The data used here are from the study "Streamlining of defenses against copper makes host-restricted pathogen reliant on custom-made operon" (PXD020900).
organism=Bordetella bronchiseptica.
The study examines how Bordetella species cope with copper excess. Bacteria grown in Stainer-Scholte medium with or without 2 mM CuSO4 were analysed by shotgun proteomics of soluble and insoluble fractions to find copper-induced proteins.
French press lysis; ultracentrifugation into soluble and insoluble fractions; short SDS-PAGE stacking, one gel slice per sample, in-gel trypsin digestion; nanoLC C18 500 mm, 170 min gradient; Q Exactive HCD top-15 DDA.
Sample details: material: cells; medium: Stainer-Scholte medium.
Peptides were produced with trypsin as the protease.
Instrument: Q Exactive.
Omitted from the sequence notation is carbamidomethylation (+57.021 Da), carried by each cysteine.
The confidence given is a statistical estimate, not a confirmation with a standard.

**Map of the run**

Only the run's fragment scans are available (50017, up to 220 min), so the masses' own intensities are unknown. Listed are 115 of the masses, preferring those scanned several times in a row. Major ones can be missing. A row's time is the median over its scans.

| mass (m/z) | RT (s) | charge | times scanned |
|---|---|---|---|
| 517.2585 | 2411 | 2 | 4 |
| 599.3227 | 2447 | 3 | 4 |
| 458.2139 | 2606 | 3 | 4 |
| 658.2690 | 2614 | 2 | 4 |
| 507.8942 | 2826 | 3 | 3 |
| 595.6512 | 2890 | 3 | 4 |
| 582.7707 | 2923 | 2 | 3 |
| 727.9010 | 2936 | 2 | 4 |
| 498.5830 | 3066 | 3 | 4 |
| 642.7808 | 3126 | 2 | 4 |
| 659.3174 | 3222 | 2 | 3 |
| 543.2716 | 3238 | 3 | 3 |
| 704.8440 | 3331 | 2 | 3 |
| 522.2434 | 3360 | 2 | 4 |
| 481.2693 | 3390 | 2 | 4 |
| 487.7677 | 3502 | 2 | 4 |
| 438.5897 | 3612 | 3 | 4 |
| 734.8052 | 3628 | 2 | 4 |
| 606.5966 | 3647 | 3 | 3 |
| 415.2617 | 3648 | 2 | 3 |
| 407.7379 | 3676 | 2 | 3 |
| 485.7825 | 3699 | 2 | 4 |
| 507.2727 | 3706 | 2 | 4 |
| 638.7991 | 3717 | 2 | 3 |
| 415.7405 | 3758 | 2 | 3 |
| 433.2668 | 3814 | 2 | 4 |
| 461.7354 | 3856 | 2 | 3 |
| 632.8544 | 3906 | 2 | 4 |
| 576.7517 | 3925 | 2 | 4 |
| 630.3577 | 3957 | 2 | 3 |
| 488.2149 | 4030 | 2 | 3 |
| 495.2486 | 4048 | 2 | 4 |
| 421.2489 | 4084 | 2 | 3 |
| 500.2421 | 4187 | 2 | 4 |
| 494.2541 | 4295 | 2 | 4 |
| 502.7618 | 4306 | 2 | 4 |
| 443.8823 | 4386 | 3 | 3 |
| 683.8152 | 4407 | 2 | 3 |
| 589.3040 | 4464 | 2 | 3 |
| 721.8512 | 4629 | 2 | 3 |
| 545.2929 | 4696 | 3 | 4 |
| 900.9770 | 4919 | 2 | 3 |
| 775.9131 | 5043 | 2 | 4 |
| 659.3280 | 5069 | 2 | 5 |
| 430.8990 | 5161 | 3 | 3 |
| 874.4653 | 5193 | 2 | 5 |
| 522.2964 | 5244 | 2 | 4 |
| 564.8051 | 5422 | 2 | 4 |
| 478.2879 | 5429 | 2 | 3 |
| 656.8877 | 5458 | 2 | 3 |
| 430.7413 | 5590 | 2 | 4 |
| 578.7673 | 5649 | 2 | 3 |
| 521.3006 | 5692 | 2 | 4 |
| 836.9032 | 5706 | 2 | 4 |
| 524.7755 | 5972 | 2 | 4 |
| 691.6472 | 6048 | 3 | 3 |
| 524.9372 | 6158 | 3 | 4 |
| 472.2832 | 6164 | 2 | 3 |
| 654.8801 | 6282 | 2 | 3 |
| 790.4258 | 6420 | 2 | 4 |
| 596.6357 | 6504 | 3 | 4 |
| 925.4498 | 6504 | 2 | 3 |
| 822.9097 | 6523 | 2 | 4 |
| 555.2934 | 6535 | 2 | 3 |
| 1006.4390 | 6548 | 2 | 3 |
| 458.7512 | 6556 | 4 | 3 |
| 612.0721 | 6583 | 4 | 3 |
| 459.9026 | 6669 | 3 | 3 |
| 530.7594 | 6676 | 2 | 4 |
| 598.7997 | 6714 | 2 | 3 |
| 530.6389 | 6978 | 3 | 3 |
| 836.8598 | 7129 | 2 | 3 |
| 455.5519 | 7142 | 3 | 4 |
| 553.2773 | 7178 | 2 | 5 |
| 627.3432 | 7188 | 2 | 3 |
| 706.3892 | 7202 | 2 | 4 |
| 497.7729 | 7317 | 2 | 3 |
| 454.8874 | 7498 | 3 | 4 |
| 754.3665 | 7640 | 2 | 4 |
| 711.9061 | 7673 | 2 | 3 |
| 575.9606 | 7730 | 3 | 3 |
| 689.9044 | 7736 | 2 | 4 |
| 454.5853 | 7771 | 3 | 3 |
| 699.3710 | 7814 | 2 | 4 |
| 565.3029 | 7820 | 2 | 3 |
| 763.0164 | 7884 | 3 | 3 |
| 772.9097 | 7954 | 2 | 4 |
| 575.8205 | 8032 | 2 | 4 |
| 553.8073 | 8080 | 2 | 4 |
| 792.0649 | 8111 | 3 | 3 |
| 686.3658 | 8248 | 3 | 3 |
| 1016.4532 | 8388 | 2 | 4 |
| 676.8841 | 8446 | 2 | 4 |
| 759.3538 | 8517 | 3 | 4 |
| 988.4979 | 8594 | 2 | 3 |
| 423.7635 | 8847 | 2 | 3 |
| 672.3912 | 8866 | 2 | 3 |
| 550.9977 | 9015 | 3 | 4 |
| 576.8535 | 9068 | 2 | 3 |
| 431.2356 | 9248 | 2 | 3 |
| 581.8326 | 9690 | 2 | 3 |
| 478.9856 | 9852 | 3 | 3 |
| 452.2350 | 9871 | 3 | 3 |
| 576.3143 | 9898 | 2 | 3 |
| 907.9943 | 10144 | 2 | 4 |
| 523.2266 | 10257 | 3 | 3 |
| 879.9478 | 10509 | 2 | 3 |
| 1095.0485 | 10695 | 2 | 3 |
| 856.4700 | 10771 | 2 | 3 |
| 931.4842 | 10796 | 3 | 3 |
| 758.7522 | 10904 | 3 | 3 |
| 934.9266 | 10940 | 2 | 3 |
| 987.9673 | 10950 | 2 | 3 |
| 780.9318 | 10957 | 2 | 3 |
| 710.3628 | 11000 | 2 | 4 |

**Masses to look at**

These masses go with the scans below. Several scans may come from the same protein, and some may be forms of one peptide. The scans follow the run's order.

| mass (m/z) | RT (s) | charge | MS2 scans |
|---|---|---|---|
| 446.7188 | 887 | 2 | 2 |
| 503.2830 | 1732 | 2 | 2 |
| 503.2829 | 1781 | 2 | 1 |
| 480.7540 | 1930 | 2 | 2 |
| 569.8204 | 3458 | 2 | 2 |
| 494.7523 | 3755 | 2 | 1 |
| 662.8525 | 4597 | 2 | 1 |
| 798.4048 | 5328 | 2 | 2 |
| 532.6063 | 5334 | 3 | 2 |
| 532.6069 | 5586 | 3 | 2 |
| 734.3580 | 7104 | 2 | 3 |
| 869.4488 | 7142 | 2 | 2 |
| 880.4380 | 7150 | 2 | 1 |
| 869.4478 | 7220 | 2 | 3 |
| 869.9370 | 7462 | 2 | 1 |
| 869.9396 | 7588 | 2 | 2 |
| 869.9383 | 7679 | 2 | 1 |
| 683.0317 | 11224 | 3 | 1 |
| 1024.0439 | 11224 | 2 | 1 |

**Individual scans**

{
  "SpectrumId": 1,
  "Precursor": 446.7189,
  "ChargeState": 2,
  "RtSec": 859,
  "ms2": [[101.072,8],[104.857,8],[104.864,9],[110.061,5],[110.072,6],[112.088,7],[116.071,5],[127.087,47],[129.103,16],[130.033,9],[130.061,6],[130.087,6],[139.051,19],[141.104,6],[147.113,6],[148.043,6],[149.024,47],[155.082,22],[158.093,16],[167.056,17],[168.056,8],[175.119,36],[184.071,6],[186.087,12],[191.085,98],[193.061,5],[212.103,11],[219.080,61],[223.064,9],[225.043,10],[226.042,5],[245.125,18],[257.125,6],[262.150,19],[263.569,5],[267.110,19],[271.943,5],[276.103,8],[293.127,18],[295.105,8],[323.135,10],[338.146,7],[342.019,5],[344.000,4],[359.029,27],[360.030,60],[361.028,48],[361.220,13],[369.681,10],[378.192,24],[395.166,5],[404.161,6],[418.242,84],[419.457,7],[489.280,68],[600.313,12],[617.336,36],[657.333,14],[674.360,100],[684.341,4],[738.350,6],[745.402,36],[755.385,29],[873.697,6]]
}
Top hit: M[Oxidation]AGQAGVSR
Conf.: 99%
Alternatives: nothing close
Source protein: 5-methyltetrahydropteroyltriglutamate--homocysteine methyltransferase (metE, Q7WKM7)
What each peak is: 674.360 is y7 | 191.085 is a2 | 418.242 is y4 | 489.280 is y5 | 219.080 is b2 | 745.402 is y8 | 617.336 is y6 | 175.119 is y1 | 155.082 is b2-64 | 262.150 is y2 | 245.125 is y2-17 | 158.093 is y1-17 | 657.333 is y7-17 | 361.220 is y3 | 600.313 is y6-17 | 186.087 is internal GQ | 212.103 is b3-64 | 276.103 is b3 | 101.072 is imm(Q) | 112.088 is imm(R-17) | 257.125 is internal AGQ | 404.161 is b4

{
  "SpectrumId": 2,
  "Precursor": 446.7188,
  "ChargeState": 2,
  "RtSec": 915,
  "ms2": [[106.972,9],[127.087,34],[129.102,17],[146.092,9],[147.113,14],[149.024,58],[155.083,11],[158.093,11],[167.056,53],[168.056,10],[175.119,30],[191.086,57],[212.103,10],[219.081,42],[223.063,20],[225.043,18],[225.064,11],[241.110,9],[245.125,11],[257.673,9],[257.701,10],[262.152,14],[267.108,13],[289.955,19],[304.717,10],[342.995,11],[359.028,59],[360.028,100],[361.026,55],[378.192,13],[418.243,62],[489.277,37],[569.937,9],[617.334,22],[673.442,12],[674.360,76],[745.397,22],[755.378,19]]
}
Same precursor as scan 1. The peaks in common include scan 1's b2, y1, y2, y4, y5, y6, y7 and y8.
Top hit: M[Oxidation]AGQAGVSR
Conf.: 99%
Alternatives: nothing close
Source protein: 5-methyltetrahydropteroyltriglutamate--homocysteine methyltransferase (metE, Q7WKM7)
What each peak is: 674.360 is y7 | 418.243 is y4 | 191.086 is a2 | 219.081 is b2 | 489.277 is y5 | 175.119 is y1 | 745.397 is y8 | 617.334 is y6 | 262.152 is y2 | 155.083 is b2-64 | 245.125 is y2-17 | 158.093 is y1-17 | 212.103 is b3-64

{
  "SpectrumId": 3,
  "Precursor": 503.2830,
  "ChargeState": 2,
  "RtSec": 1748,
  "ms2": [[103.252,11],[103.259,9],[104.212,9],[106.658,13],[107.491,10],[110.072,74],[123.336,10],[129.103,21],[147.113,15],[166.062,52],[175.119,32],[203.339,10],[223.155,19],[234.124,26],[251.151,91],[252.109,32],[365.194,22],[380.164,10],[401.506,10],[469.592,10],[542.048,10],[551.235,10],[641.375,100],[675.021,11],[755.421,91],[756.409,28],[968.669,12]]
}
Top hit: IHNPAVAQR
Conf.: 90%
Alternatives: nothing close
Source protein: 5-methyltetrahydropteroyltriglutamate--homocysteine methyltransferase (metE, Q7WKM7)
What each peak is: 641.375 is y6 | 755.421 is y7 | 251.151 is b2 | 110.072 is imm(H) | 252.109 is internal HN | 175.119 is y1 | 365.194 is b3 | 223.155 is a2

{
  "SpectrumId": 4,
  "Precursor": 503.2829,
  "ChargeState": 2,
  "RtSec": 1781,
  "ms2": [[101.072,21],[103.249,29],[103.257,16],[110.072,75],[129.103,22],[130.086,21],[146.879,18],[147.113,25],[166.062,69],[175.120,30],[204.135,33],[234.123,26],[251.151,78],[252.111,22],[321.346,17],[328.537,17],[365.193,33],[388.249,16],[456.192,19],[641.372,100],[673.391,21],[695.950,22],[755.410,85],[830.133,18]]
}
Same precursor as scan 3. Recurring here: that scan's b2, b3, y1, y6 and y7.
Top hit: IHNPAVAQR
Conf.: 90%
Alternatives: nothing close
Source protein: 5-methyltetrahydropteroyltriglutamate--homocysteine methyltransferase (metE, Q7WKM7)
What each peak is: 641.372 is y6 | 755.410 is y7 | 251.151 is b2 | 110.072 is imm(H) | 365.193 is b3 | 175.120 is y1 | 252.111 is internal HN | 101.072 is imm(Q)

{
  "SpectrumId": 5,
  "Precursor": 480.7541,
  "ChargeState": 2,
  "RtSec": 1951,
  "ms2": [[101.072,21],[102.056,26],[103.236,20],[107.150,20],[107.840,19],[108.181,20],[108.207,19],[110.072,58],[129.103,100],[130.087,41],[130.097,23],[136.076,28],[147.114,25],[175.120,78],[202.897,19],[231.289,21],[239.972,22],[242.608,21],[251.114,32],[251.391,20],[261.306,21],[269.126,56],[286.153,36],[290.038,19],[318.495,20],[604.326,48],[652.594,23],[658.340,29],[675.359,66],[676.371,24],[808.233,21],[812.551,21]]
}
Top hit: ERAPFGQR
Conf.: 98%
Alternatives: nothing close
Source protein: 5-methyltetrahydropteroyltriglutamate--homocysteine methyltransferase (metE, Q7WKM7)
What each peak is: 175.120 is y1 | 675.359 is y6 | 269.126 is b2-17 | 604.326 is y5 | 286.153 is b2 | 658.340 is b6 | 102.056 is a1 | 101.072 is imm(Q)

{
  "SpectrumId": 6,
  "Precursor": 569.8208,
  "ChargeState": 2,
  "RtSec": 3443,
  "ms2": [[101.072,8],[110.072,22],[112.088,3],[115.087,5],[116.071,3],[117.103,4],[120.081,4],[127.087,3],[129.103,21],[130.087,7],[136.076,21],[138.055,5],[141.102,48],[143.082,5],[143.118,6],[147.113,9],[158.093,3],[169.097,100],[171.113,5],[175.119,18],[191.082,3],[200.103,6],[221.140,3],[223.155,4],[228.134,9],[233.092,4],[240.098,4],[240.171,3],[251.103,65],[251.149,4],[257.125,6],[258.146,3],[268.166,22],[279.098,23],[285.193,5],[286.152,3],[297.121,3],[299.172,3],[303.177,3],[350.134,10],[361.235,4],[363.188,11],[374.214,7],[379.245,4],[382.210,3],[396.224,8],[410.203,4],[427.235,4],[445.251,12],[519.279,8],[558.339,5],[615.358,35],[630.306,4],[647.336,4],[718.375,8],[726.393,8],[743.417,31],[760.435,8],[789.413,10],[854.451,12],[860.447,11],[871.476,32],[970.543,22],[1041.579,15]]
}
Top hit: PAVQQGLAAQR
Conf.: 99%
Alternatives: nothing close
Source protein: 5-methyltetrahydropteroyltriglutamate--homocysteine methyltransferase (metE, Q7WKM7)
What each peak is: 169.097 is b2 | 141.102 is a2 | 615.358 is y6 | 871.476 is y8 | 743.417 is y7 | 970.543 is y9 | 268.166 is b3 | 175.119 is y1 | 1041.579 is y10 | 445.251 is y4 | 854.451 is y8-17 | 228.134 is internal VQ | 101.072 is imm(Q) | 396.224 is b4 | 726.393 is y7-17 | 374.214 is y3 | 257.125 is internal QQ | 143.118 is internal AV-28 | 200.103 is internal AQ | 171.113 is internal AV | 115.087 is internal AA-28 | 143.082 is internal AA | 558.339 is y5 | 286.152 is y2-17 | 158.093 is y1-17 | 303.177 is y2 | 299.172 is internal AVQ | 240.171 is a3 | 112.088 is imm(R-17)

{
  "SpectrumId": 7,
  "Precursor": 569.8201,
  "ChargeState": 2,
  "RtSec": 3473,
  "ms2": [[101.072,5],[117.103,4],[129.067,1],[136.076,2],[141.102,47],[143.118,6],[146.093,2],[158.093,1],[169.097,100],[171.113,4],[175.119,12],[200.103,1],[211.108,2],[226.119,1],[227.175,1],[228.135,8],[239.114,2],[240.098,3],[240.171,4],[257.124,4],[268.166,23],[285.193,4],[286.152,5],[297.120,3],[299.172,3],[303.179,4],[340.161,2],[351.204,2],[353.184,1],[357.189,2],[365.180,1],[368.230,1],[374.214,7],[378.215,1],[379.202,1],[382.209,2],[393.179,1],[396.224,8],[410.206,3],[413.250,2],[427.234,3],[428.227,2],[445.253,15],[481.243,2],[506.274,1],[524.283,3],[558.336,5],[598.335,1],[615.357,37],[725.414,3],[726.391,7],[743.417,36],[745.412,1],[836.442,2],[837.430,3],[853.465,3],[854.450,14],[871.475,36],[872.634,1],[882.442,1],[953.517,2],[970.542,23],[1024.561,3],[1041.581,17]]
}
The same precursor as scan 6. The peaks in common include scan 6's y3, y4, y5, y6, y7, y8, y9 and y10.
Top hit: PAVQQGLAAQR
Conf.: 99%
Alternatives: nothing close
Source protein: 5-methyltetrahydropteroyltriglutamate--homocysteine methyltransferase (metE, Q7WKM7)
What each peak is: 169.097 is b2 | 141.102 is a2 | 615.357 is y6 | 743.417 is y7 | 871.475 is y8 | 970.542 is y9 | 268.166 is b3 | 1041.581 is y10 | 445.253 is y4 | 854.450 is y8-17 | 175.119 is y1 | 396.224 is b4 | 228.135 is internal VQ | 374.214 is y3 | 726.391 is y7-17 | 143.118 is internal AV-28 | 101.072 is imm(Q) | 558.336 is y5 | 286.152 is y2-17 | 240.171 is a3 | 303.179 is y2 | 257.124 is internal QQ | 171.113 is internal AV | 1024.561 is y10-17 | 524.283 is b5 | 299.172 is internal AVQ | 953.517 is y9-17 | 357.189 is y3-17 | 428.227 is y4-17 | 368.230 is a4 | 598.335 is y6-17 | 158.093 is y1-17 | 200.103 is internal AQ | 378.215 is b4-18 | 379.202 is b4-17 | 506.274 is b5-18

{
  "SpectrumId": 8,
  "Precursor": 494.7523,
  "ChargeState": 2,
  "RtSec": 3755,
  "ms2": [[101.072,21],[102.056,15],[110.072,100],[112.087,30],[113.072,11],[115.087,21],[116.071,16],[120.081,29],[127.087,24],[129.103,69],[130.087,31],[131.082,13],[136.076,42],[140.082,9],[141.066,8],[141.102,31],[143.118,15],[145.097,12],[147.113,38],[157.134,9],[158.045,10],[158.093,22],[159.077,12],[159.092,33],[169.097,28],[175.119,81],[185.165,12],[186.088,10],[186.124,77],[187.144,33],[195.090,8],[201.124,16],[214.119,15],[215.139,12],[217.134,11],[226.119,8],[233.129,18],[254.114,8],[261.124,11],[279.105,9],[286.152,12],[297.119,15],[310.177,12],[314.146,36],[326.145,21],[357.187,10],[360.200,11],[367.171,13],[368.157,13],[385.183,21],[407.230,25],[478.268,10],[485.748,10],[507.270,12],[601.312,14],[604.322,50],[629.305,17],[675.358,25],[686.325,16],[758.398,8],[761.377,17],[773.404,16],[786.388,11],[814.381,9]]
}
Against scan 5, the neutral mass is about 28.00 Da heavier. Recurring here: scan 5's y1, y5 and y6. Moved by the same mass: scan 5's b2 to 314.146, b6 to 686.325.
Top hit: [Formyl]-ERAPFGQR
Conf.: 85%
Alternatives: nothing close
Source protein: 5-methyltetrahydropteroyltriglutamate--homocysteine methyltransferase (metE, Q7WKM7)
What each peak is: 175.119 is y1 | 604.322 is y5 | 314.146 is b2 | 112.087 is imm(R-17) | 120.081 is imm(F) | 675.358 is y6 | 158.093 is y1-17 | 101.072 is imm(Q) | 385.183 is b3 | 629.305 is b5 | 686.325 is b6 | 297.119 is b2-17 | 102.056 is imm(E) | 601.312 is a5 | 368.157 is b3-17 | 367.171 is b3-18 | 286.152 is a2 | 507.270 is y4 | 360.200 is y3 | 786.388 is a7 | 485.748 is precursor-18^2 | 357.187 is a3 | 158.045 is b1 | 814.381 is b7

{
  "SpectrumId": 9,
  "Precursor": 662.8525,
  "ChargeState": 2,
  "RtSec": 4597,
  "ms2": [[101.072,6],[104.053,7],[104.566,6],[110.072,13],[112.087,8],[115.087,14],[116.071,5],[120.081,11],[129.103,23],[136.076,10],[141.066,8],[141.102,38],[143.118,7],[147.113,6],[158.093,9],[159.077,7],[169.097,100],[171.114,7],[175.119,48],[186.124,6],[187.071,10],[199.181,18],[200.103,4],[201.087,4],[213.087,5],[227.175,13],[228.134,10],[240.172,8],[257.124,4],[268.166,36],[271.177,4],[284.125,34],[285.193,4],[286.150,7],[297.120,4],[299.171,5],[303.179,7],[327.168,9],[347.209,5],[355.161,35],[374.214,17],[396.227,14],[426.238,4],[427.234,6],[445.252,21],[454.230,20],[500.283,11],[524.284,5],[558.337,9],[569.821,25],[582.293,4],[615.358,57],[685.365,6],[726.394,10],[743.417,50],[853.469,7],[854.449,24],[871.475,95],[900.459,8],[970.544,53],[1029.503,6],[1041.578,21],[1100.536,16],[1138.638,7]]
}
Compared with scan 6, the neutral mass is about 186.06 Da heavier. Shared peaks include scan 6's y3, y4, y5, y6, y7, y8, y9 and y10. Moved by the same mass: scan 6's b2 to 355.161 (b4 here), b3 to 454.230 (b5 here), b4 to 582.293 (b6 here).
Top hit: ADPAVQQGLAAQR
Conf.: 99%
Alternatives: nothing close
Source protein: 5-methyltetrahydropteroyltriglutamate--homocysteine methyltransferase (metE, Q7WKM7)
What each peak is: 169.097 is internal PA | 871.475 is y8 | 615.358 is y6 | 970.544 is y9 | 743.417 is y7 | 175.119 is y1 | 141.102 is internal PA-28 | 268.166 is internal PAV | 355.161 is b4 | 284.125 is b3 | 569.821 is y11^2 | 854.449 is y8-17 | 445.252 is y4 | 1041.578 is y10 | 454.230 is b5 | 374.214 is y3 | 396.227 is internal PAVQ | 187.071 is b2 | 726.394 is y7-17 | 228.134 is internal VQ | 558.337 is y5 | 158.093 is y1-17 | 327.168 is a4 | 112.087 is imm(R-17) | 1138.638 is y11 | 303.179 is y2 | 143.118 is internal AV-28 | 171.114 is internal AV | 286.150 is y2-17 | 159.077 is a2 | 101.072 is imm(Q) | 524.284 is internal PAVQQ | 213.087 is internal DP | 299.171 is internal AVQ | 257.124 is internal QQ | 582.293 is b6 | 426.238 is a5 | 200.103 is internal AQ

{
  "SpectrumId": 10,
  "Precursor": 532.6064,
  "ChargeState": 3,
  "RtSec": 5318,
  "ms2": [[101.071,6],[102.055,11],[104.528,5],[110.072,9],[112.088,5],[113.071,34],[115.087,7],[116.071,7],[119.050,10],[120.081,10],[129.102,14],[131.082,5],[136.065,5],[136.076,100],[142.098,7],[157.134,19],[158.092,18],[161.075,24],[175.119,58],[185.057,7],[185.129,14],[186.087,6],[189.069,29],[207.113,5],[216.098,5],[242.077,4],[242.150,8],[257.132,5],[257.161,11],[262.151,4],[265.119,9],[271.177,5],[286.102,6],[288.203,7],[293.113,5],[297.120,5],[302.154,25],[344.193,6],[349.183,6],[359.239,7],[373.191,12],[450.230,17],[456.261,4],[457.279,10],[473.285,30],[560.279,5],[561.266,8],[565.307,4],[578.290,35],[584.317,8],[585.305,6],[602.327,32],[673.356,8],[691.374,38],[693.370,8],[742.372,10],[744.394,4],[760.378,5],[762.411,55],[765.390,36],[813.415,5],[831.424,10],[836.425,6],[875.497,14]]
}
Top hit: KSGALTDSAYENAIR
Conf.: 99%
Alternatives: nothing close
Source protein: 5-methyltetrahydropteroyltriglutamate--homocysteine methyltransferase (metE, Q7WKM7)
What each peak is: 136.076 is imm(Y) | 175.119 is y1 | 765.390 is y6 | 602.327 is y5 | 473.285 is y4 | 157.134 is internal AL-28 | 158.092 is y1-17 | 185.129 is internal AL | 102.055 is imm(E) | 742.372 is b8-18 | 831.424 is b9 | 457.279 is b5 | 265.119 is internal YE-28 | 584.317 is y5-18 | 242.150 is internal GAL | 673.356 is b7 | 561.266 is y10-18^2 | 359.239 is y3 | 288.203 is y2 | 186.087 is internal NA | 344.193 is b4 | 836.425 is y7 | 585.305 is y5-17 | 293.113 is internal YE | 112.088 is imm(R-17) | 216.098 is internal SGA | 760.378 is b8 | 813.415 is b9-18 | 271.177 is y2-17 | 456.261 is y4-17

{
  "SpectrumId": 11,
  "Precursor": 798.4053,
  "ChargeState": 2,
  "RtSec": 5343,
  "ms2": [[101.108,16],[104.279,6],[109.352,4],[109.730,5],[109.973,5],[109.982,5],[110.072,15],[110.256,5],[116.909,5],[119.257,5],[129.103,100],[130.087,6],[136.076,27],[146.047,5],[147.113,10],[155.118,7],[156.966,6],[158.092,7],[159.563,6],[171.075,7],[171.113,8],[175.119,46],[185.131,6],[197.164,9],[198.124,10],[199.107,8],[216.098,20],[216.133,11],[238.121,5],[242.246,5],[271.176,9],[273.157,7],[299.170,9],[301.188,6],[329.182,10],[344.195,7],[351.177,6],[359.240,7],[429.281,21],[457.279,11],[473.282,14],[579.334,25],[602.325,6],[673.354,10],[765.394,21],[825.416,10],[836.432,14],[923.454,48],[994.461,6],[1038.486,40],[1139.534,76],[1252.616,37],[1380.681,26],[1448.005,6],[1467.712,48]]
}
Same neutral mass as scan 10, at another charge and at about the same time. The peaks in common include that scan's b5, b7, y1, y3, y4, y5, y6 and y7.
Top hit: KSGALTDSAYENAIR
Conf.: 99%
Alternatives: nothing close
Source protein: 5-methyltetrahydropteroyltriglutamate--homocysteine methyltransferase (metE, Q7WKM7)
What each peak is: 1139.534 is y10 | 923.454 is y8 | 1467.712 is y14 | 175.119 is y1 | 1038.486 is y9 | 1252.616 is y11 | 136.076 is imm(Y) | 1380.681 is y13 | 429.281 is a5 | 765.394 is y6 | 216.098 is internal SGA | 101.108 is a1 | 473.282 is y4 | 836.432 is y7 | 457.279 is b5 | 216.133 is b2 | 673.354 is b7 | 198.124 is b2-18 | 329.182 is internal SGAL | 271.176 is y2-17 | 299.170 is internal NAI | 199.107 is b2-17 | 344.195 is b4 | 273.157 is b3 | 359.240 is y3 | 158.092 is y1-17 | 602.325 is y5

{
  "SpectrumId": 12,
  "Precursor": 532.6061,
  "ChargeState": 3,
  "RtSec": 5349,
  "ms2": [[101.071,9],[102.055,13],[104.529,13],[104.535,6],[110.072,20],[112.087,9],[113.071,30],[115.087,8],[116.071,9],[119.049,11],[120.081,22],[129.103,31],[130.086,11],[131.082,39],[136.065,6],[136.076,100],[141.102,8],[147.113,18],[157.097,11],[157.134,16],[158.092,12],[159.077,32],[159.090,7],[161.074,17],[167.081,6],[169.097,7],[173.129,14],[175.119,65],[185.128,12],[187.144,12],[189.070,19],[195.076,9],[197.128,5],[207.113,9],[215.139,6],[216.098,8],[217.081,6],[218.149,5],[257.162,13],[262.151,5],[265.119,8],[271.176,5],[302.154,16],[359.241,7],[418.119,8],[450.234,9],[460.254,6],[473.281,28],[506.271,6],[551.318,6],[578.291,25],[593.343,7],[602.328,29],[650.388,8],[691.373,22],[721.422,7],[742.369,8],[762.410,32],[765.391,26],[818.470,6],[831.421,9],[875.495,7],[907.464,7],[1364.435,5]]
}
The same neutral mass as scan 11, in a different charge state and at about the same time. Shared peaks include scan 11's y1, y3, y4, y5 and y6.
Top hit: KSGALTDSAYENAIR
Conf.: 90%
Alternatives: nothing close
Source protein: 5-methyltetrahydropteroyltriglutamate--homocysteine methyltransferase (metE, Q7WKM7)
What each peak is: 136.076 is imm(Y) | 175.119 is y1 | 602.328 is y5 | 473.281 is y4 | 765.391 is y6 | 102.055 is imm(E) | 158.092 is y1-17 | 112.087 is imm(R-17) | 831.421 is b9 | 216.098 is internal SGA | 742.369 is b8-18 | 359.241 is y3 | 271.176 is y2-17

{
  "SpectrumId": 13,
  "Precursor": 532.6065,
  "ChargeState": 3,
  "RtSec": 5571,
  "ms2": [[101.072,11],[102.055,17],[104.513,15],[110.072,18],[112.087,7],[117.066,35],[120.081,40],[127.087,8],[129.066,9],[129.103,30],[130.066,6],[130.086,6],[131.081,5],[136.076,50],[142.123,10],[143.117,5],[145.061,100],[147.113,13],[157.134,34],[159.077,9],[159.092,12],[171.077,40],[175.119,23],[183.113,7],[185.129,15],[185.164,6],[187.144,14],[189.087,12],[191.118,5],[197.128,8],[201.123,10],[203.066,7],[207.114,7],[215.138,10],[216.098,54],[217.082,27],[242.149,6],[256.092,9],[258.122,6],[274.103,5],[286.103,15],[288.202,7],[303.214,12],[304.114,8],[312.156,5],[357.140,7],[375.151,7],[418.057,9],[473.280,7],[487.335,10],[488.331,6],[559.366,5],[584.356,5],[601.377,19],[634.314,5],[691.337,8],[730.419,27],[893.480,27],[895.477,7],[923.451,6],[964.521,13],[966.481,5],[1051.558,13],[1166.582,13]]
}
Top hit: SGALTDSAYENAIRK
Conf.: 99%
Alternatives: nothing close
Source protein: 5-methyltetrahydropteroyltriglutamate--homocysteine methyltransferase (metE, Q7WKM7)
What each peak is: 145.061 is b2 | 216.098 is b3 | 136.076 is imm(Y) | 117.066 is a2 | 157.134 is internal AL-28 | 129.103 is y1-18 | 730.419 is y6 | 217.082 is internal TD | 893.480 is y7 | 601.377 is y5 | 102.055 is imm(E) | 286.103 is internal TDS-18 | 185.129 is internal AL | 187.144 is internal LT-28 | 147.113 is y1 | 1051.558 is y9 | 964.521 is y8 | 1166.582 is y10 | 189.087 is internal TD-28 | 303.214 is y2 | 101.072 is internal GA-28 | 215.138 is internal LT | 487.335 is y4 | 159.077 is internal SA | 129.066 is internal GA | 256.092 is internal DSA-18 | 304.114 is internal TDS | 197.128 is internal LT-18 | 112.087 is imm(R-17) | 375.151 is internal TDSA | 203.066 is internal DS | 242.149 is internal GAL | 130.086 is y1-17 | 131.081 is internal SA-28 | 274.103 is internal DSA | 634.314 is y11^2 | 584.356 is y5-17

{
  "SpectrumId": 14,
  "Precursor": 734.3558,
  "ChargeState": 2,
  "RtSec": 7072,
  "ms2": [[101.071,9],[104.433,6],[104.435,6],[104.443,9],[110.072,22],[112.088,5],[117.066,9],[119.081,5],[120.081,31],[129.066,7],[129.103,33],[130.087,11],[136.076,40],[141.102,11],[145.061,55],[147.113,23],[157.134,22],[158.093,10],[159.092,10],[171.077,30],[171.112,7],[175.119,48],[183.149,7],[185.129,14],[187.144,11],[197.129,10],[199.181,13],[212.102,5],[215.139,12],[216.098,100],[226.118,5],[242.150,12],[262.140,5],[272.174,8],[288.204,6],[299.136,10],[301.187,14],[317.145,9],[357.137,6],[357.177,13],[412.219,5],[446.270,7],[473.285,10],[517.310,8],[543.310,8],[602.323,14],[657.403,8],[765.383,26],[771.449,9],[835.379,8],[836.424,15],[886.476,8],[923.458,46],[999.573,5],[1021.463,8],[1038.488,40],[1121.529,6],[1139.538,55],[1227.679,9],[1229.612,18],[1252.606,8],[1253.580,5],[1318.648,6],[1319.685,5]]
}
Against scan 11, the neutral mass is about 128.10 Da lighter. Recurring here: scan 11's y4, y5, y6, y7, y8, y9, y10 and y11. Shifted by that mass: scan 11's b3 to 145.061 (b2 here), b4 to 216.098 (b3 here).
Top hit: SGALTDSAYENAIR
Conf.: 99%
Alternatives: nothing close
Source protein: 5-methyltetrahydropteroyltriglutamate--homocysteine methyltransferase (metE, Q7WKM7)
What each peak is: 216.098 is b3 | 145.061 is b2 | 1139.538 is y10 | 175.119 is y1 | 923.458 is y8 | 136.076 is imm(Y) | 1038.488 is y9 | 765.383 is y6 | 157.134 is internal AL-28 | 836.424 is y7 | 185.129 is internal AL | 602.323 is y5 | 215.139 is internal LT | 187.144 is internal LT-28 | 473.285 is y4 | 197.129 is internal LT-18 | 158.093 is y1-17 | 101.071 is internal GA-28 | 117.066 is a2 | 1021.463 is y9-17 | 1252.606 is y11 | 129.066 is internal GA | 288.204 is y2 | 1121.529 is y10-18 | 412.219 is b5-18 | 112.088 is imm(R-17)
Apparently also in the isolation window: LQDLLDNPGSLKR, 2+, precursor 734.91. Ions: 242.150 is b2 | 357.177 is b3 | 657.403 is y6 | 771.449 is y7 | 886.476 is y8 | 1227.679 is y11

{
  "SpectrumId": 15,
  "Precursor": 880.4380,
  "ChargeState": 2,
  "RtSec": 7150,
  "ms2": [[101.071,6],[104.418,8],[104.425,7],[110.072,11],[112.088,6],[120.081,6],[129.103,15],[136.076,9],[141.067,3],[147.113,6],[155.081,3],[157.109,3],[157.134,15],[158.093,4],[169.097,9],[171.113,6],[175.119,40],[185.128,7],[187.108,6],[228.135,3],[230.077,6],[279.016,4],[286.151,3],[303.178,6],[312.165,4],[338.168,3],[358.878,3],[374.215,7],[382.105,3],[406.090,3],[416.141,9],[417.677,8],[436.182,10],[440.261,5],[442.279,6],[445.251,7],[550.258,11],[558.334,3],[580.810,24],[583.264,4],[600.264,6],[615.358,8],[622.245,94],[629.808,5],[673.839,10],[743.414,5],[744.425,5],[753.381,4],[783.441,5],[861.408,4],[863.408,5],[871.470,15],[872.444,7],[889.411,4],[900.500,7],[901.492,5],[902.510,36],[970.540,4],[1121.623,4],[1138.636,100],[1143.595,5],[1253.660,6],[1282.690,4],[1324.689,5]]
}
Relative to scan 9, this peptide measures about 435.17 Da heavier. Shared peaks include scan 9's y3, y4, y5, y6, y7, y8, y9 and y11. Shifted by that mass: scan 9's b2 to 622.245 (b7 here), b5 to 889.411 (b10 here).
Top hit: ALGGDADPAVQQGLAAQR with a sodium ion in place of a proton (+21.982 Da); the site is not settled
Conf.: 90%
Alternatives: nothing close
Source protein: 5-methyltetrahydropteroyltriglutamate--homocysteine methyltransferase (metE, Q7WKM7)
What each peak is: 1138.636 is y11 | 622.245 is b7 | 175.119 is y1 | 157.134 is a2 | 871.470 is y8 | 436.182 is b5 | 169.097 is internal PA | 615.358 is y6 | 374.215 is y3 | 185.128 is b2 | 445.251 is y4 | 1253.660 is y12 | 101.071 is imm(Q) | 171.113 is internal LG | 303.178 is y2 | 112.088 is imm(R-17) | 743.414 is y7 | 1324.689 is y13 | 970.540 is y9 | 158.093 is y1-17 | 889.411 is b10 | 861.408 is a10 | 1121.623 is y11-17 | 286.151 is y2-17 | 558.334 is y5 | 157.109 is y1-18 | 228.135 is internal VQ

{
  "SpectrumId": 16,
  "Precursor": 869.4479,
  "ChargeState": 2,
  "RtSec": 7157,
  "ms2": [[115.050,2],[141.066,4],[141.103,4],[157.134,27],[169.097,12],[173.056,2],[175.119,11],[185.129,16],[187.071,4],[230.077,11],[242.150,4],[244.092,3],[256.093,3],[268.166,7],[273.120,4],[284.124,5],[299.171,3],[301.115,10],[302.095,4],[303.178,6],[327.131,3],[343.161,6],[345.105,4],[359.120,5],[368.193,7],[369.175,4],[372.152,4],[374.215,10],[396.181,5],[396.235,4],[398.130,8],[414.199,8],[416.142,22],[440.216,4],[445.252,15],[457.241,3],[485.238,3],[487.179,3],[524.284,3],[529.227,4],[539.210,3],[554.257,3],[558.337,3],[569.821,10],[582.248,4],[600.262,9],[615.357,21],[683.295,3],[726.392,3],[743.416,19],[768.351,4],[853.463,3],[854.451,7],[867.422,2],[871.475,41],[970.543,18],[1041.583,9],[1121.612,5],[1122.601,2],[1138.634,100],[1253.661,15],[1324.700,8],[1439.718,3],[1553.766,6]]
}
Relative to scan 15, this peptide measures about 21.98 Da lighter. The peaks in common include scan 15's y5, y6, y7, y8, y9, y11, y12 and y13. Moved by the same mass: that scan's b5 to 414.199, b7 to 600.262, b10 to 867.422.
Top hit: ALGGDADPAVQQGLAAQR
Conf.: 99%
Alternatives: nothing close
Source protein: 5-methyltetrahydropteroyltriglutamate--homocysteine methyltransferase (metE, Q7WKM7)
What each peak is: 1138.634 is y11 | 871.475 is y8 | 157.134 is a2 | 615.357 is y6 | 743.416 is y7 | 970.543 is y9 | 185.129 is b2 | 1253.661 is y12 | 445.252 is y4 | 169.097 is internal PA | 175.119 is y1 | 230.077 is internal GGD | 301.115 is internal GGDA | 569.821 is y11^2 | 374.215 is y3 | 600.262 is b7 | 1041.583 is y10 | 414.199 is b5 | 1324.700 is y13 | 854.451 is y8-17 | 268.166 is internal PAV | 303.178 is y2 | 343.161 is internal LGGD | 1553.766 is y16 | 1121.612 is y11-17 | 359.120 is internal GDAD | 284.124 is internal ADP | 141.103 is internal PA-28 | 242.150 is b3 | 768.351 is b9 | 187.071 is internal DA | 582.248 is b7-18 | 558.337 is y5 | 244.092 is internal GDA | 299.171 is b4 | 485.238 is b6 | 726.392 is y7-17 | 457.241 is a6 | 524.284 is internal PAVQQ | 1439.718 is y14 | 173.056 is internal GD | 867.422 is b10 | 115.050 is internal GG

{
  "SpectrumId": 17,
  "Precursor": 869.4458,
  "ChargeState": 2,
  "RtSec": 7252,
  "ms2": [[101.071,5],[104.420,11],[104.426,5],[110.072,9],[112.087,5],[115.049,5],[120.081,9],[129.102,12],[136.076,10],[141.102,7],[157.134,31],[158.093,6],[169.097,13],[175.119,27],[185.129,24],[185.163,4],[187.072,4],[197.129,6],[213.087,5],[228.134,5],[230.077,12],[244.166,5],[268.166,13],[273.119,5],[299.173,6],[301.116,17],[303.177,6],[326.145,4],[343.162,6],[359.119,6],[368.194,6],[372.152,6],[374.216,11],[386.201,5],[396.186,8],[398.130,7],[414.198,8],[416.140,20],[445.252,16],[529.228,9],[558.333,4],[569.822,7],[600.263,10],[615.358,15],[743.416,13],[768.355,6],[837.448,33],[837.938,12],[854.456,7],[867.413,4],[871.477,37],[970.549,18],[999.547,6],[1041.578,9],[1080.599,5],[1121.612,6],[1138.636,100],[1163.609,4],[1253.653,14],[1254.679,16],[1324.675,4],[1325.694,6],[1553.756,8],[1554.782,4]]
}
Same precursor as scan 16, but 2 min later. The peaks in common include scan 16's y8, y9, y10, y11, y11^2, y12, y13 and y16.
Top hit: ALGGDADPAVQQGLAAQR
Conf.: 99%
Alternatives: nothing close
Source protein: 5-methyltetrahydropteroyltriglutamate--homocysteine methyltransferase (metE, Q7WKM7)
What each peak is: 1138.636 is y11 | 871.477 is y8 | 157.134 is a2 | 175.119 is y1 | 185.129 is b2 | 970.549 is y9 | 301.116 is internal GGDA | 445.252 is y4 | 615.358 is y6 | 1253.653 is y12 | 743.416 is y7 | 169.097 is internal PA | 268.166 is internal PAV | 230.077 is internal GGD | 374.216 is y3 | 600.263 is b7 | 1041.578 is y10 | 396.186 is b5-18 | 414.198 is b5 | 1553.756 is y16 | 141.102 is internal PA-28 | 569.822 is y11^2 | 854.456 is y8-17 | 343.162 is internal LGGD | 303.177 is y2 | 299.173 is b4 | 359.119 is internal GDAD | 768.355 is b9 | 1121.612 is y11-17 | 158.093 is y1-17 | 228.134 is internal VQ | 112.087 is imm(R-17) | 101.071 is imm(Q) | 386.201 is a5 | 115.049 is internal GG | 213.087 is internal DP | 867.413 is b10 | 1324.675 is y13 | 558.333 is y5 | 187.072 is internal DA

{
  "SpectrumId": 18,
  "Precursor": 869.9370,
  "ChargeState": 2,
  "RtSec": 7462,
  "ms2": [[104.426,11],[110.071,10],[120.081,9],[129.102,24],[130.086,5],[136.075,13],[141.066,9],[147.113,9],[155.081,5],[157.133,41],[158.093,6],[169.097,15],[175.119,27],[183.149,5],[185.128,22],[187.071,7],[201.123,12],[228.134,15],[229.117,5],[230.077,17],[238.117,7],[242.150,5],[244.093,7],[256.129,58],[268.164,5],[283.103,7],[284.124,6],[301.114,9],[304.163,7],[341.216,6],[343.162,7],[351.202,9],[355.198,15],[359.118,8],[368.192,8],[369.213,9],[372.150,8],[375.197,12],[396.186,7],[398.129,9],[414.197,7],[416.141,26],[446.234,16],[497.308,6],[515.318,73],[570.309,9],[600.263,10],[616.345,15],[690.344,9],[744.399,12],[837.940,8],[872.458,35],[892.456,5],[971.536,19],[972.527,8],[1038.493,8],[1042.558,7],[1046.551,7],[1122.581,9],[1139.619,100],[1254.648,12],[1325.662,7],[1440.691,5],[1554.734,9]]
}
Compared with scan 16, the neutral mass is about 0.98 Da heavier. Shared peaks include that scan's b2, b3, b5, b7 and y1. Moved by the same mass: that scan's y2 to 304.163, y3 to 375.197, y4 to 446.234, y6 to 616.345, y7 to 744.399.
Top hit: ALGGDADPAVQQGLAAQ[Deamidated]R
Conf.: 99%
Alternatives: nothing close
Source protein: 5-methyltetrahydropteroyltriglutamate--homocysteine methyltransferase (metE, Q7WKM7)
What each peak is: 1139.619 is y11 | 157.133 is a2 | 872.458 is y8 | 175.119 is y1 | 185.128 is b2 | 971.536 is y9 | 230.077 is internal GGD | 446.234 is y4 | 169.097 is internal PA | 616.345 is y6 | 228.134 is internal VQ | 375.197 is y3 | 1254.648 is y12 | 744.399 is y7 | 600.263 is b7 | 570.309 is y11^2 | 1554.734 is y16 | 301.114 is internal GGDA | 1122.581 is y11-17 | 359.118 is internal GDAD | 1325.662 is y13 | 396.186 is b5-18 | 244.093 is internal GDA | 414.197 is b5 | 343.162 is internal LGGD | 187.071 is internal DA | 304.163 is y2 | 1042.558 is y10 | 284.124 is internal ADP | 158.093 is y1-17 | 1440.691 is y14 | 268.164 is internal PAV | 242.150 is b3

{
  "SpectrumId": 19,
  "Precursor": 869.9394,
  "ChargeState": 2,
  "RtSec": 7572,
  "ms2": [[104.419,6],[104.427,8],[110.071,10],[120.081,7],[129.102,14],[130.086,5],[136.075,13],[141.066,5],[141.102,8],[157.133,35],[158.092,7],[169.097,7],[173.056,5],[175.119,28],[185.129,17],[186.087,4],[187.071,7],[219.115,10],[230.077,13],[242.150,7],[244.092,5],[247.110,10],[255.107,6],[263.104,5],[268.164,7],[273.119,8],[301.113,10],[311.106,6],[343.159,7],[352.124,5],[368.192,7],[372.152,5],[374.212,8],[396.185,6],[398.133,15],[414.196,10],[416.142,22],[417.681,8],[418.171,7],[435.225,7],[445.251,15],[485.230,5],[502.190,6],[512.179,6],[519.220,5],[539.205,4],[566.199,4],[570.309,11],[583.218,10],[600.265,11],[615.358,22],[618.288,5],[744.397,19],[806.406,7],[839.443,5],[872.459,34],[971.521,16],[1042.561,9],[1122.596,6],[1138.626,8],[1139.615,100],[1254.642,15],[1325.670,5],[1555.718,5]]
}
Same precursor as scan 18, but 2 min later. A modification may sit on another residue here, which would move the fragments between the two sites. The peaks in common include that scan's y7, y8, y9, y10, y11, y11^2, y12 and y13.
Top hit: ALGGDADPAVQQ[Deamidated]GLAAQR
Conf.: 98%
Alternatives: nothing close
Source protein: 5-methyltetrahydropteroyltriglutamate--homocysteine methyltransferase (metE, Q7WKM7)
What each peak is: 1139.615 is y11 | 157.133 is a2 | 872.459 is y8 | 175.119 is y1 | 615.358 is y6 | 744.397 is y7 | 185.129 is b2 | 971.521 is y9 | 1254.642 is y12 | 445.251 is y4 | 230.077 is internal GGD | 570.309 is y11^2 | 600.265 is b7 | 301.113 is internal GGDA | 414.196 is b5 | 1042.561 is y10 | 141.102 is internal PA-28 | 374.212 is y3 | 268.164 is internal PAV | 169.097 is internal PA | 187.071 is internal DA | 343.159 is internal LGGD | 158.092 is y1-17 | 242.150 is b3 | 1122.596 is y11-17 | 396.185 is b5-18 | 244.092 is internal GDA | 173.056 is internal GD | 1325.670 is y13 | 485.230 is b6

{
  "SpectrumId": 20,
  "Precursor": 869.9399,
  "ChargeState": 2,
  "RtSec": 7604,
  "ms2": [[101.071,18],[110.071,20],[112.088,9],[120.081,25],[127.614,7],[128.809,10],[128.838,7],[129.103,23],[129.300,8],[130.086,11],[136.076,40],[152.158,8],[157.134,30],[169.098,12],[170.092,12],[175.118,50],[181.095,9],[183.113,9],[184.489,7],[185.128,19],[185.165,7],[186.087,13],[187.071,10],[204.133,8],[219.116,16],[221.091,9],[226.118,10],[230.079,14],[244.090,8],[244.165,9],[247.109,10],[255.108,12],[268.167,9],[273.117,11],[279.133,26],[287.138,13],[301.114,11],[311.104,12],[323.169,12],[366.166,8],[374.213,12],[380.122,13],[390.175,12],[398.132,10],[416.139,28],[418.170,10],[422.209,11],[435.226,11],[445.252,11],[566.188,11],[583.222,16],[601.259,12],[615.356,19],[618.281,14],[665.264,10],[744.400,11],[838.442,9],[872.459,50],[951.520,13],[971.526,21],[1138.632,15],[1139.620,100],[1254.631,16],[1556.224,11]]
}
Same precursor as scan 19. Recurring here: that scan's y3, y4, y6, y7, y8, y9, y11 and y12.
Top hit: ALGGDADPAVQQ[Deamidated]GLAAQR
Conf.: 95%
Alternatives: nothing close
Source protein: 5-methyltetrahydropteroyltriglutamate--homocysteine methyltransferase (metE, Q7WKM7)
What each peak is: 1139.620 is y11 | 175.118 is y1 | 872.459 is y8 | 157.134 is a2 | 971.526 is y9 | 185.128 is b2 | 615.356 is y6 | 101.071 is imm(Q) | 1254.631 is y12 | 230.079 is internal GGD | 374.213 is y3 | 445.252 is y4 | 744.400 is y7 | 301.114 is internal GGDA | 112.088 is imm(R-17) | 268.167 is internal PAV | 244.090 is internal GDA

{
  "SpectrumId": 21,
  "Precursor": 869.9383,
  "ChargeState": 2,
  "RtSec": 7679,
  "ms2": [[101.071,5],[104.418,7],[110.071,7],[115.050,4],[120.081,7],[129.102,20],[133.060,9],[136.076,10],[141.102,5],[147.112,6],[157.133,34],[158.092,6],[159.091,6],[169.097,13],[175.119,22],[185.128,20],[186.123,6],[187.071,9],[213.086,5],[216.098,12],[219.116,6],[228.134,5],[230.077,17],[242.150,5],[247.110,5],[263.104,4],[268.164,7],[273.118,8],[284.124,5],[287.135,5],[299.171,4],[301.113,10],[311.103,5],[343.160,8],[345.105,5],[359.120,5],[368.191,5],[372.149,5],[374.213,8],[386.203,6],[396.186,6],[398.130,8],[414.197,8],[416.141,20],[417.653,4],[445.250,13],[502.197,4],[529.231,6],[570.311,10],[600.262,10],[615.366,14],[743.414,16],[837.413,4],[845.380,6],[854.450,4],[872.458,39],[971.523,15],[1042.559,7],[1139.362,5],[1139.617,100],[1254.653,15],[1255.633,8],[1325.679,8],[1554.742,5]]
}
The same precursor as scan 19, but 2 min later. A modification may sit on another residue here, which would move the fragments between the two sites. Recurring here: scan 19's y4, y8, y9, y10, y11, y11^2, y12 and y13.
Top hit: ALGGDADPAVQ[Deamidated]QGLAAQR
Conf.: 98%
Alternatives: nothing close
Source protein: 5-methyltetrahydropteroyltriglutamate--homocysteine methyltransferase (metE, Q7WKM7)
What each peak is: 1139.617 is y11 | 872.458 is y8 | 157.133 is a2 | 175.119 is y1 | 185.128 is b2 | 230.077 is internal GGD | 743.414 is y7 | 1254.653 is y12 | 971.523 is y9 | 445.250 is y4 | 169.097 is internal PA | 301.113 is internal GGDA | 570.311 is y11^2 | 600.262 is b7 | 187.071 is internal DA | 374.213 is y3 | 414.197 is b5 | 343.160 is internal LGGD | 1325.679 is y13 | 268.164 is internal PAV | 1042.559 is y10 | 158.092 is y1-17 | 386.203 is a5 | 396.186 is b5-18 | 284.124 is internal ADP | 101.071 is imm(Q) | 213.086 is internal DP | 1554.742 is y16 | 141.102 is internal PA-28 | 242.150 is b3 | 359.120 is internal GDAD | 228.134 is internal LGG | 299.171 is b4 | 115.050 is internal GG

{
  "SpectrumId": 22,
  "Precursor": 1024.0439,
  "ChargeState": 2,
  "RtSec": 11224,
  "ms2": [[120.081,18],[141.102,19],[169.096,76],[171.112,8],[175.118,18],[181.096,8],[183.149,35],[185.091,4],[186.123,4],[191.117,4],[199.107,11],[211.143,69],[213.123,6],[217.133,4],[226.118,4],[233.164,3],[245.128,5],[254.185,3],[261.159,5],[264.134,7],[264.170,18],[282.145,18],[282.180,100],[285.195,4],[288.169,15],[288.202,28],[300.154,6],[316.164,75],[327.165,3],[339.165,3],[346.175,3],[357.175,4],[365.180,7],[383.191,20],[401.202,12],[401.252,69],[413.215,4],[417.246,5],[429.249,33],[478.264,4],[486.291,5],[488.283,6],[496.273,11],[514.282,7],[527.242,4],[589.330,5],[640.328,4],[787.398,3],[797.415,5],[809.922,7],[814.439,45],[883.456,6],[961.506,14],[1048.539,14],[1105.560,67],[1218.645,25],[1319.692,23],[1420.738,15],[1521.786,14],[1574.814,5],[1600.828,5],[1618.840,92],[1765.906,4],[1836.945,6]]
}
Top hit: LPAFPTTTIGSFPQTAEIR
Conf.: 99%
Alternatives: nothing close
Source protein: 5-methyltetrahydropteroyltriglutamate--homocysteine methyltransferase (metE, Q7WKM7)
What each peak is: 282.180 is b3 | 1618.840 is y15 | 169.096 is internal PA | 316.164 is internal PAF | 211.143 is b2 | 401.252 is a4 | 1105.560 is y10 | 814.439 is y7 | 183.149 is a2 | 429.249 is b4 | 288.202 is y2 | 1218.645 is y11 | 1319.692 is y12 | 141.102 is internal PA-28 | 175.118 is y1 | 120.081 is imm(F) | 264.170 is b3-18 | 282.145 is internal PTT-18 | 1420.738 is y13 | 1048.539 is y9 | 1521.786 is y14 | 961.506 is y8 | 401.202 is internal PTTT | 199.107 is internal PT | 181.096 is internal PT-18 | 171.112 is internal IG | 809.922 is y15^2 | 514.282 is internal PTTTI | 300.154 is internal PTT | 1836.945 is y17 | 488.283 is y4 | 883.456 is y16^2 | 589.330 is y5 | 1600.828 is y15-18 | 797.415 is y7-17 | 417.246 is y3 | 245.128 is internal FP | 1765.906 is y16 | 527.242 is internal PQTAE | 640.328 is internal PQTAEI | 217.133 is internal FP-28 | 226.118 is internal PQ | 413.215 is internal PAFP | 327.165 is internal PQT | 346.175 is internal FPT | 254.185 is a3

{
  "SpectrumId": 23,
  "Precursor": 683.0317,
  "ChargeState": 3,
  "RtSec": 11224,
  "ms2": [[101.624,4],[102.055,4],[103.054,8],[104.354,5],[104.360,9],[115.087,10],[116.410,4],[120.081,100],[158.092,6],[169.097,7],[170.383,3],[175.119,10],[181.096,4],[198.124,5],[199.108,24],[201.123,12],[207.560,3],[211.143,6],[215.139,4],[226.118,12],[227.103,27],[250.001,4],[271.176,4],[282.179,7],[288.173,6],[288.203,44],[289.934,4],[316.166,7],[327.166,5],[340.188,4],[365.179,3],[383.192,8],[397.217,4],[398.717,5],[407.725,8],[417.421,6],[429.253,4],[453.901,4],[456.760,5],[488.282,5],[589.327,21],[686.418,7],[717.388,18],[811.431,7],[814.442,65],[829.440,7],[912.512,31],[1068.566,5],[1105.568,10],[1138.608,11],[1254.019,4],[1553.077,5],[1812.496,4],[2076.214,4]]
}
Same neutral mass as scan 22, at another charge and at about the same time. Shared peaks include that scan's b3, b4, y1, y2, y4, y5, y7 and y10.
Top hit: LPAFPTTTIGSFPQTAEIR
Conf.: 99%
Alternatives: nothing close
Source protein: 5-methyltetrahydropteroyltriglutamate--homocysteine methyltransferase (metE, Q7WKM7)
What each peak is: 120.081 is imm(F) | 814.442 is y7 | 288.203 is y2 | 199.108 is internal PT | 589.327 is y5 | 717.388 is y6 | 226.118 is internal PQ | 1105.568 is y10 | 175.119 is y1 | 407.725 is y7^2 | 169.097 is internal PA | 316.166 is internal PAF | 829.440 is b8 | 282.179 is b3 | 811.431 is b8-18 | 211.143 is b2 | 158.092 is y1-17 | 198.124 is internal PQ-28 | 1068.566 is b11-18 | 398.717 is y7-18^2 | 488.282 is y4 | 327.166 is internal PQT | 215.139 is internal TI | 181.096 is internal PT-18 | 271.176 is y2-17 | 102.055 is imm(E) | 429.253 is b4

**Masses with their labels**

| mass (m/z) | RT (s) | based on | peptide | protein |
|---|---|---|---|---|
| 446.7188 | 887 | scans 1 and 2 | M[Oxidation]AGQAGVSR | metE |
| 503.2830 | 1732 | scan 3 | IHNPAVAQR | metE |
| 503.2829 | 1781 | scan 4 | IHNPAVAQR | metE |
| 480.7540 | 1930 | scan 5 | ERAPFGQR | metE |
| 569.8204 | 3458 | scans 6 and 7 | PAVQQGLAAQR | metE |
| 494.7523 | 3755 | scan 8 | [Formyl]-ERAPFGQR | metE |
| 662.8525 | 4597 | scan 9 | ADPAVQQGLAAQR | metE |
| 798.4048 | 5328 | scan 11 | KSGALTDSAYENAIR | metE |
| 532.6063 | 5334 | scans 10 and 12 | KSGALTDSAYENAIR | metE |
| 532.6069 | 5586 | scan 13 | SGALTDSAYENAIRK | metE |
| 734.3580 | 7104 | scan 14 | SGALTDSAYENAIR | metE |
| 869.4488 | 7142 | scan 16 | ALGGDADPAVQQGLAAQR | metE |
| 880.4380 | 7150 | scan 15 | ALGGDADPAVQQGLAAQR with a sodium ion in place of a proton (+21.982 Da) (unlocalised) | metE |
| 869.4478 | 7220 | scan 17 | ALGGDADPAVQQGLAAQR | metE |
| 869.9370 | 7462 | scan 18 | ALGGDADPAVQQGLAAQ[Deamidated]R | metE |
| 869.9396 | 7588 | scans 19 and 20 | ALGGDADPAVQQ[Deamidated]GLAAQR | metE |
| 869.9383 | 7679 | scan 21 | ALGGDADPAVQ[Deamidated]QGLAAQR | metE |
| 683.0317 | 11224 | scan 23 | LPAFPTTTIGSFPQTAEIR | metE |
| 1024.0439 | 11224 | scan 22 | LPAFPTTTIGSFPQTAEIR | metE |

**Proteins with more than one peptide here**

- Scans 1, 2, 3, 4, 5, 6, 7, 8, 9, 10, 11, 12, 13, 14, 15, 16, 17, 18, 19, 20, 21, 22 and 23: 10 peptides of 5-methyltetrahydropteroyltriglutamate--homocysteine methyltransferase (metE, Q7WKM7). These scans cover residues 370-387, 399-424, 434-452 and 459-474 of its 764 residues.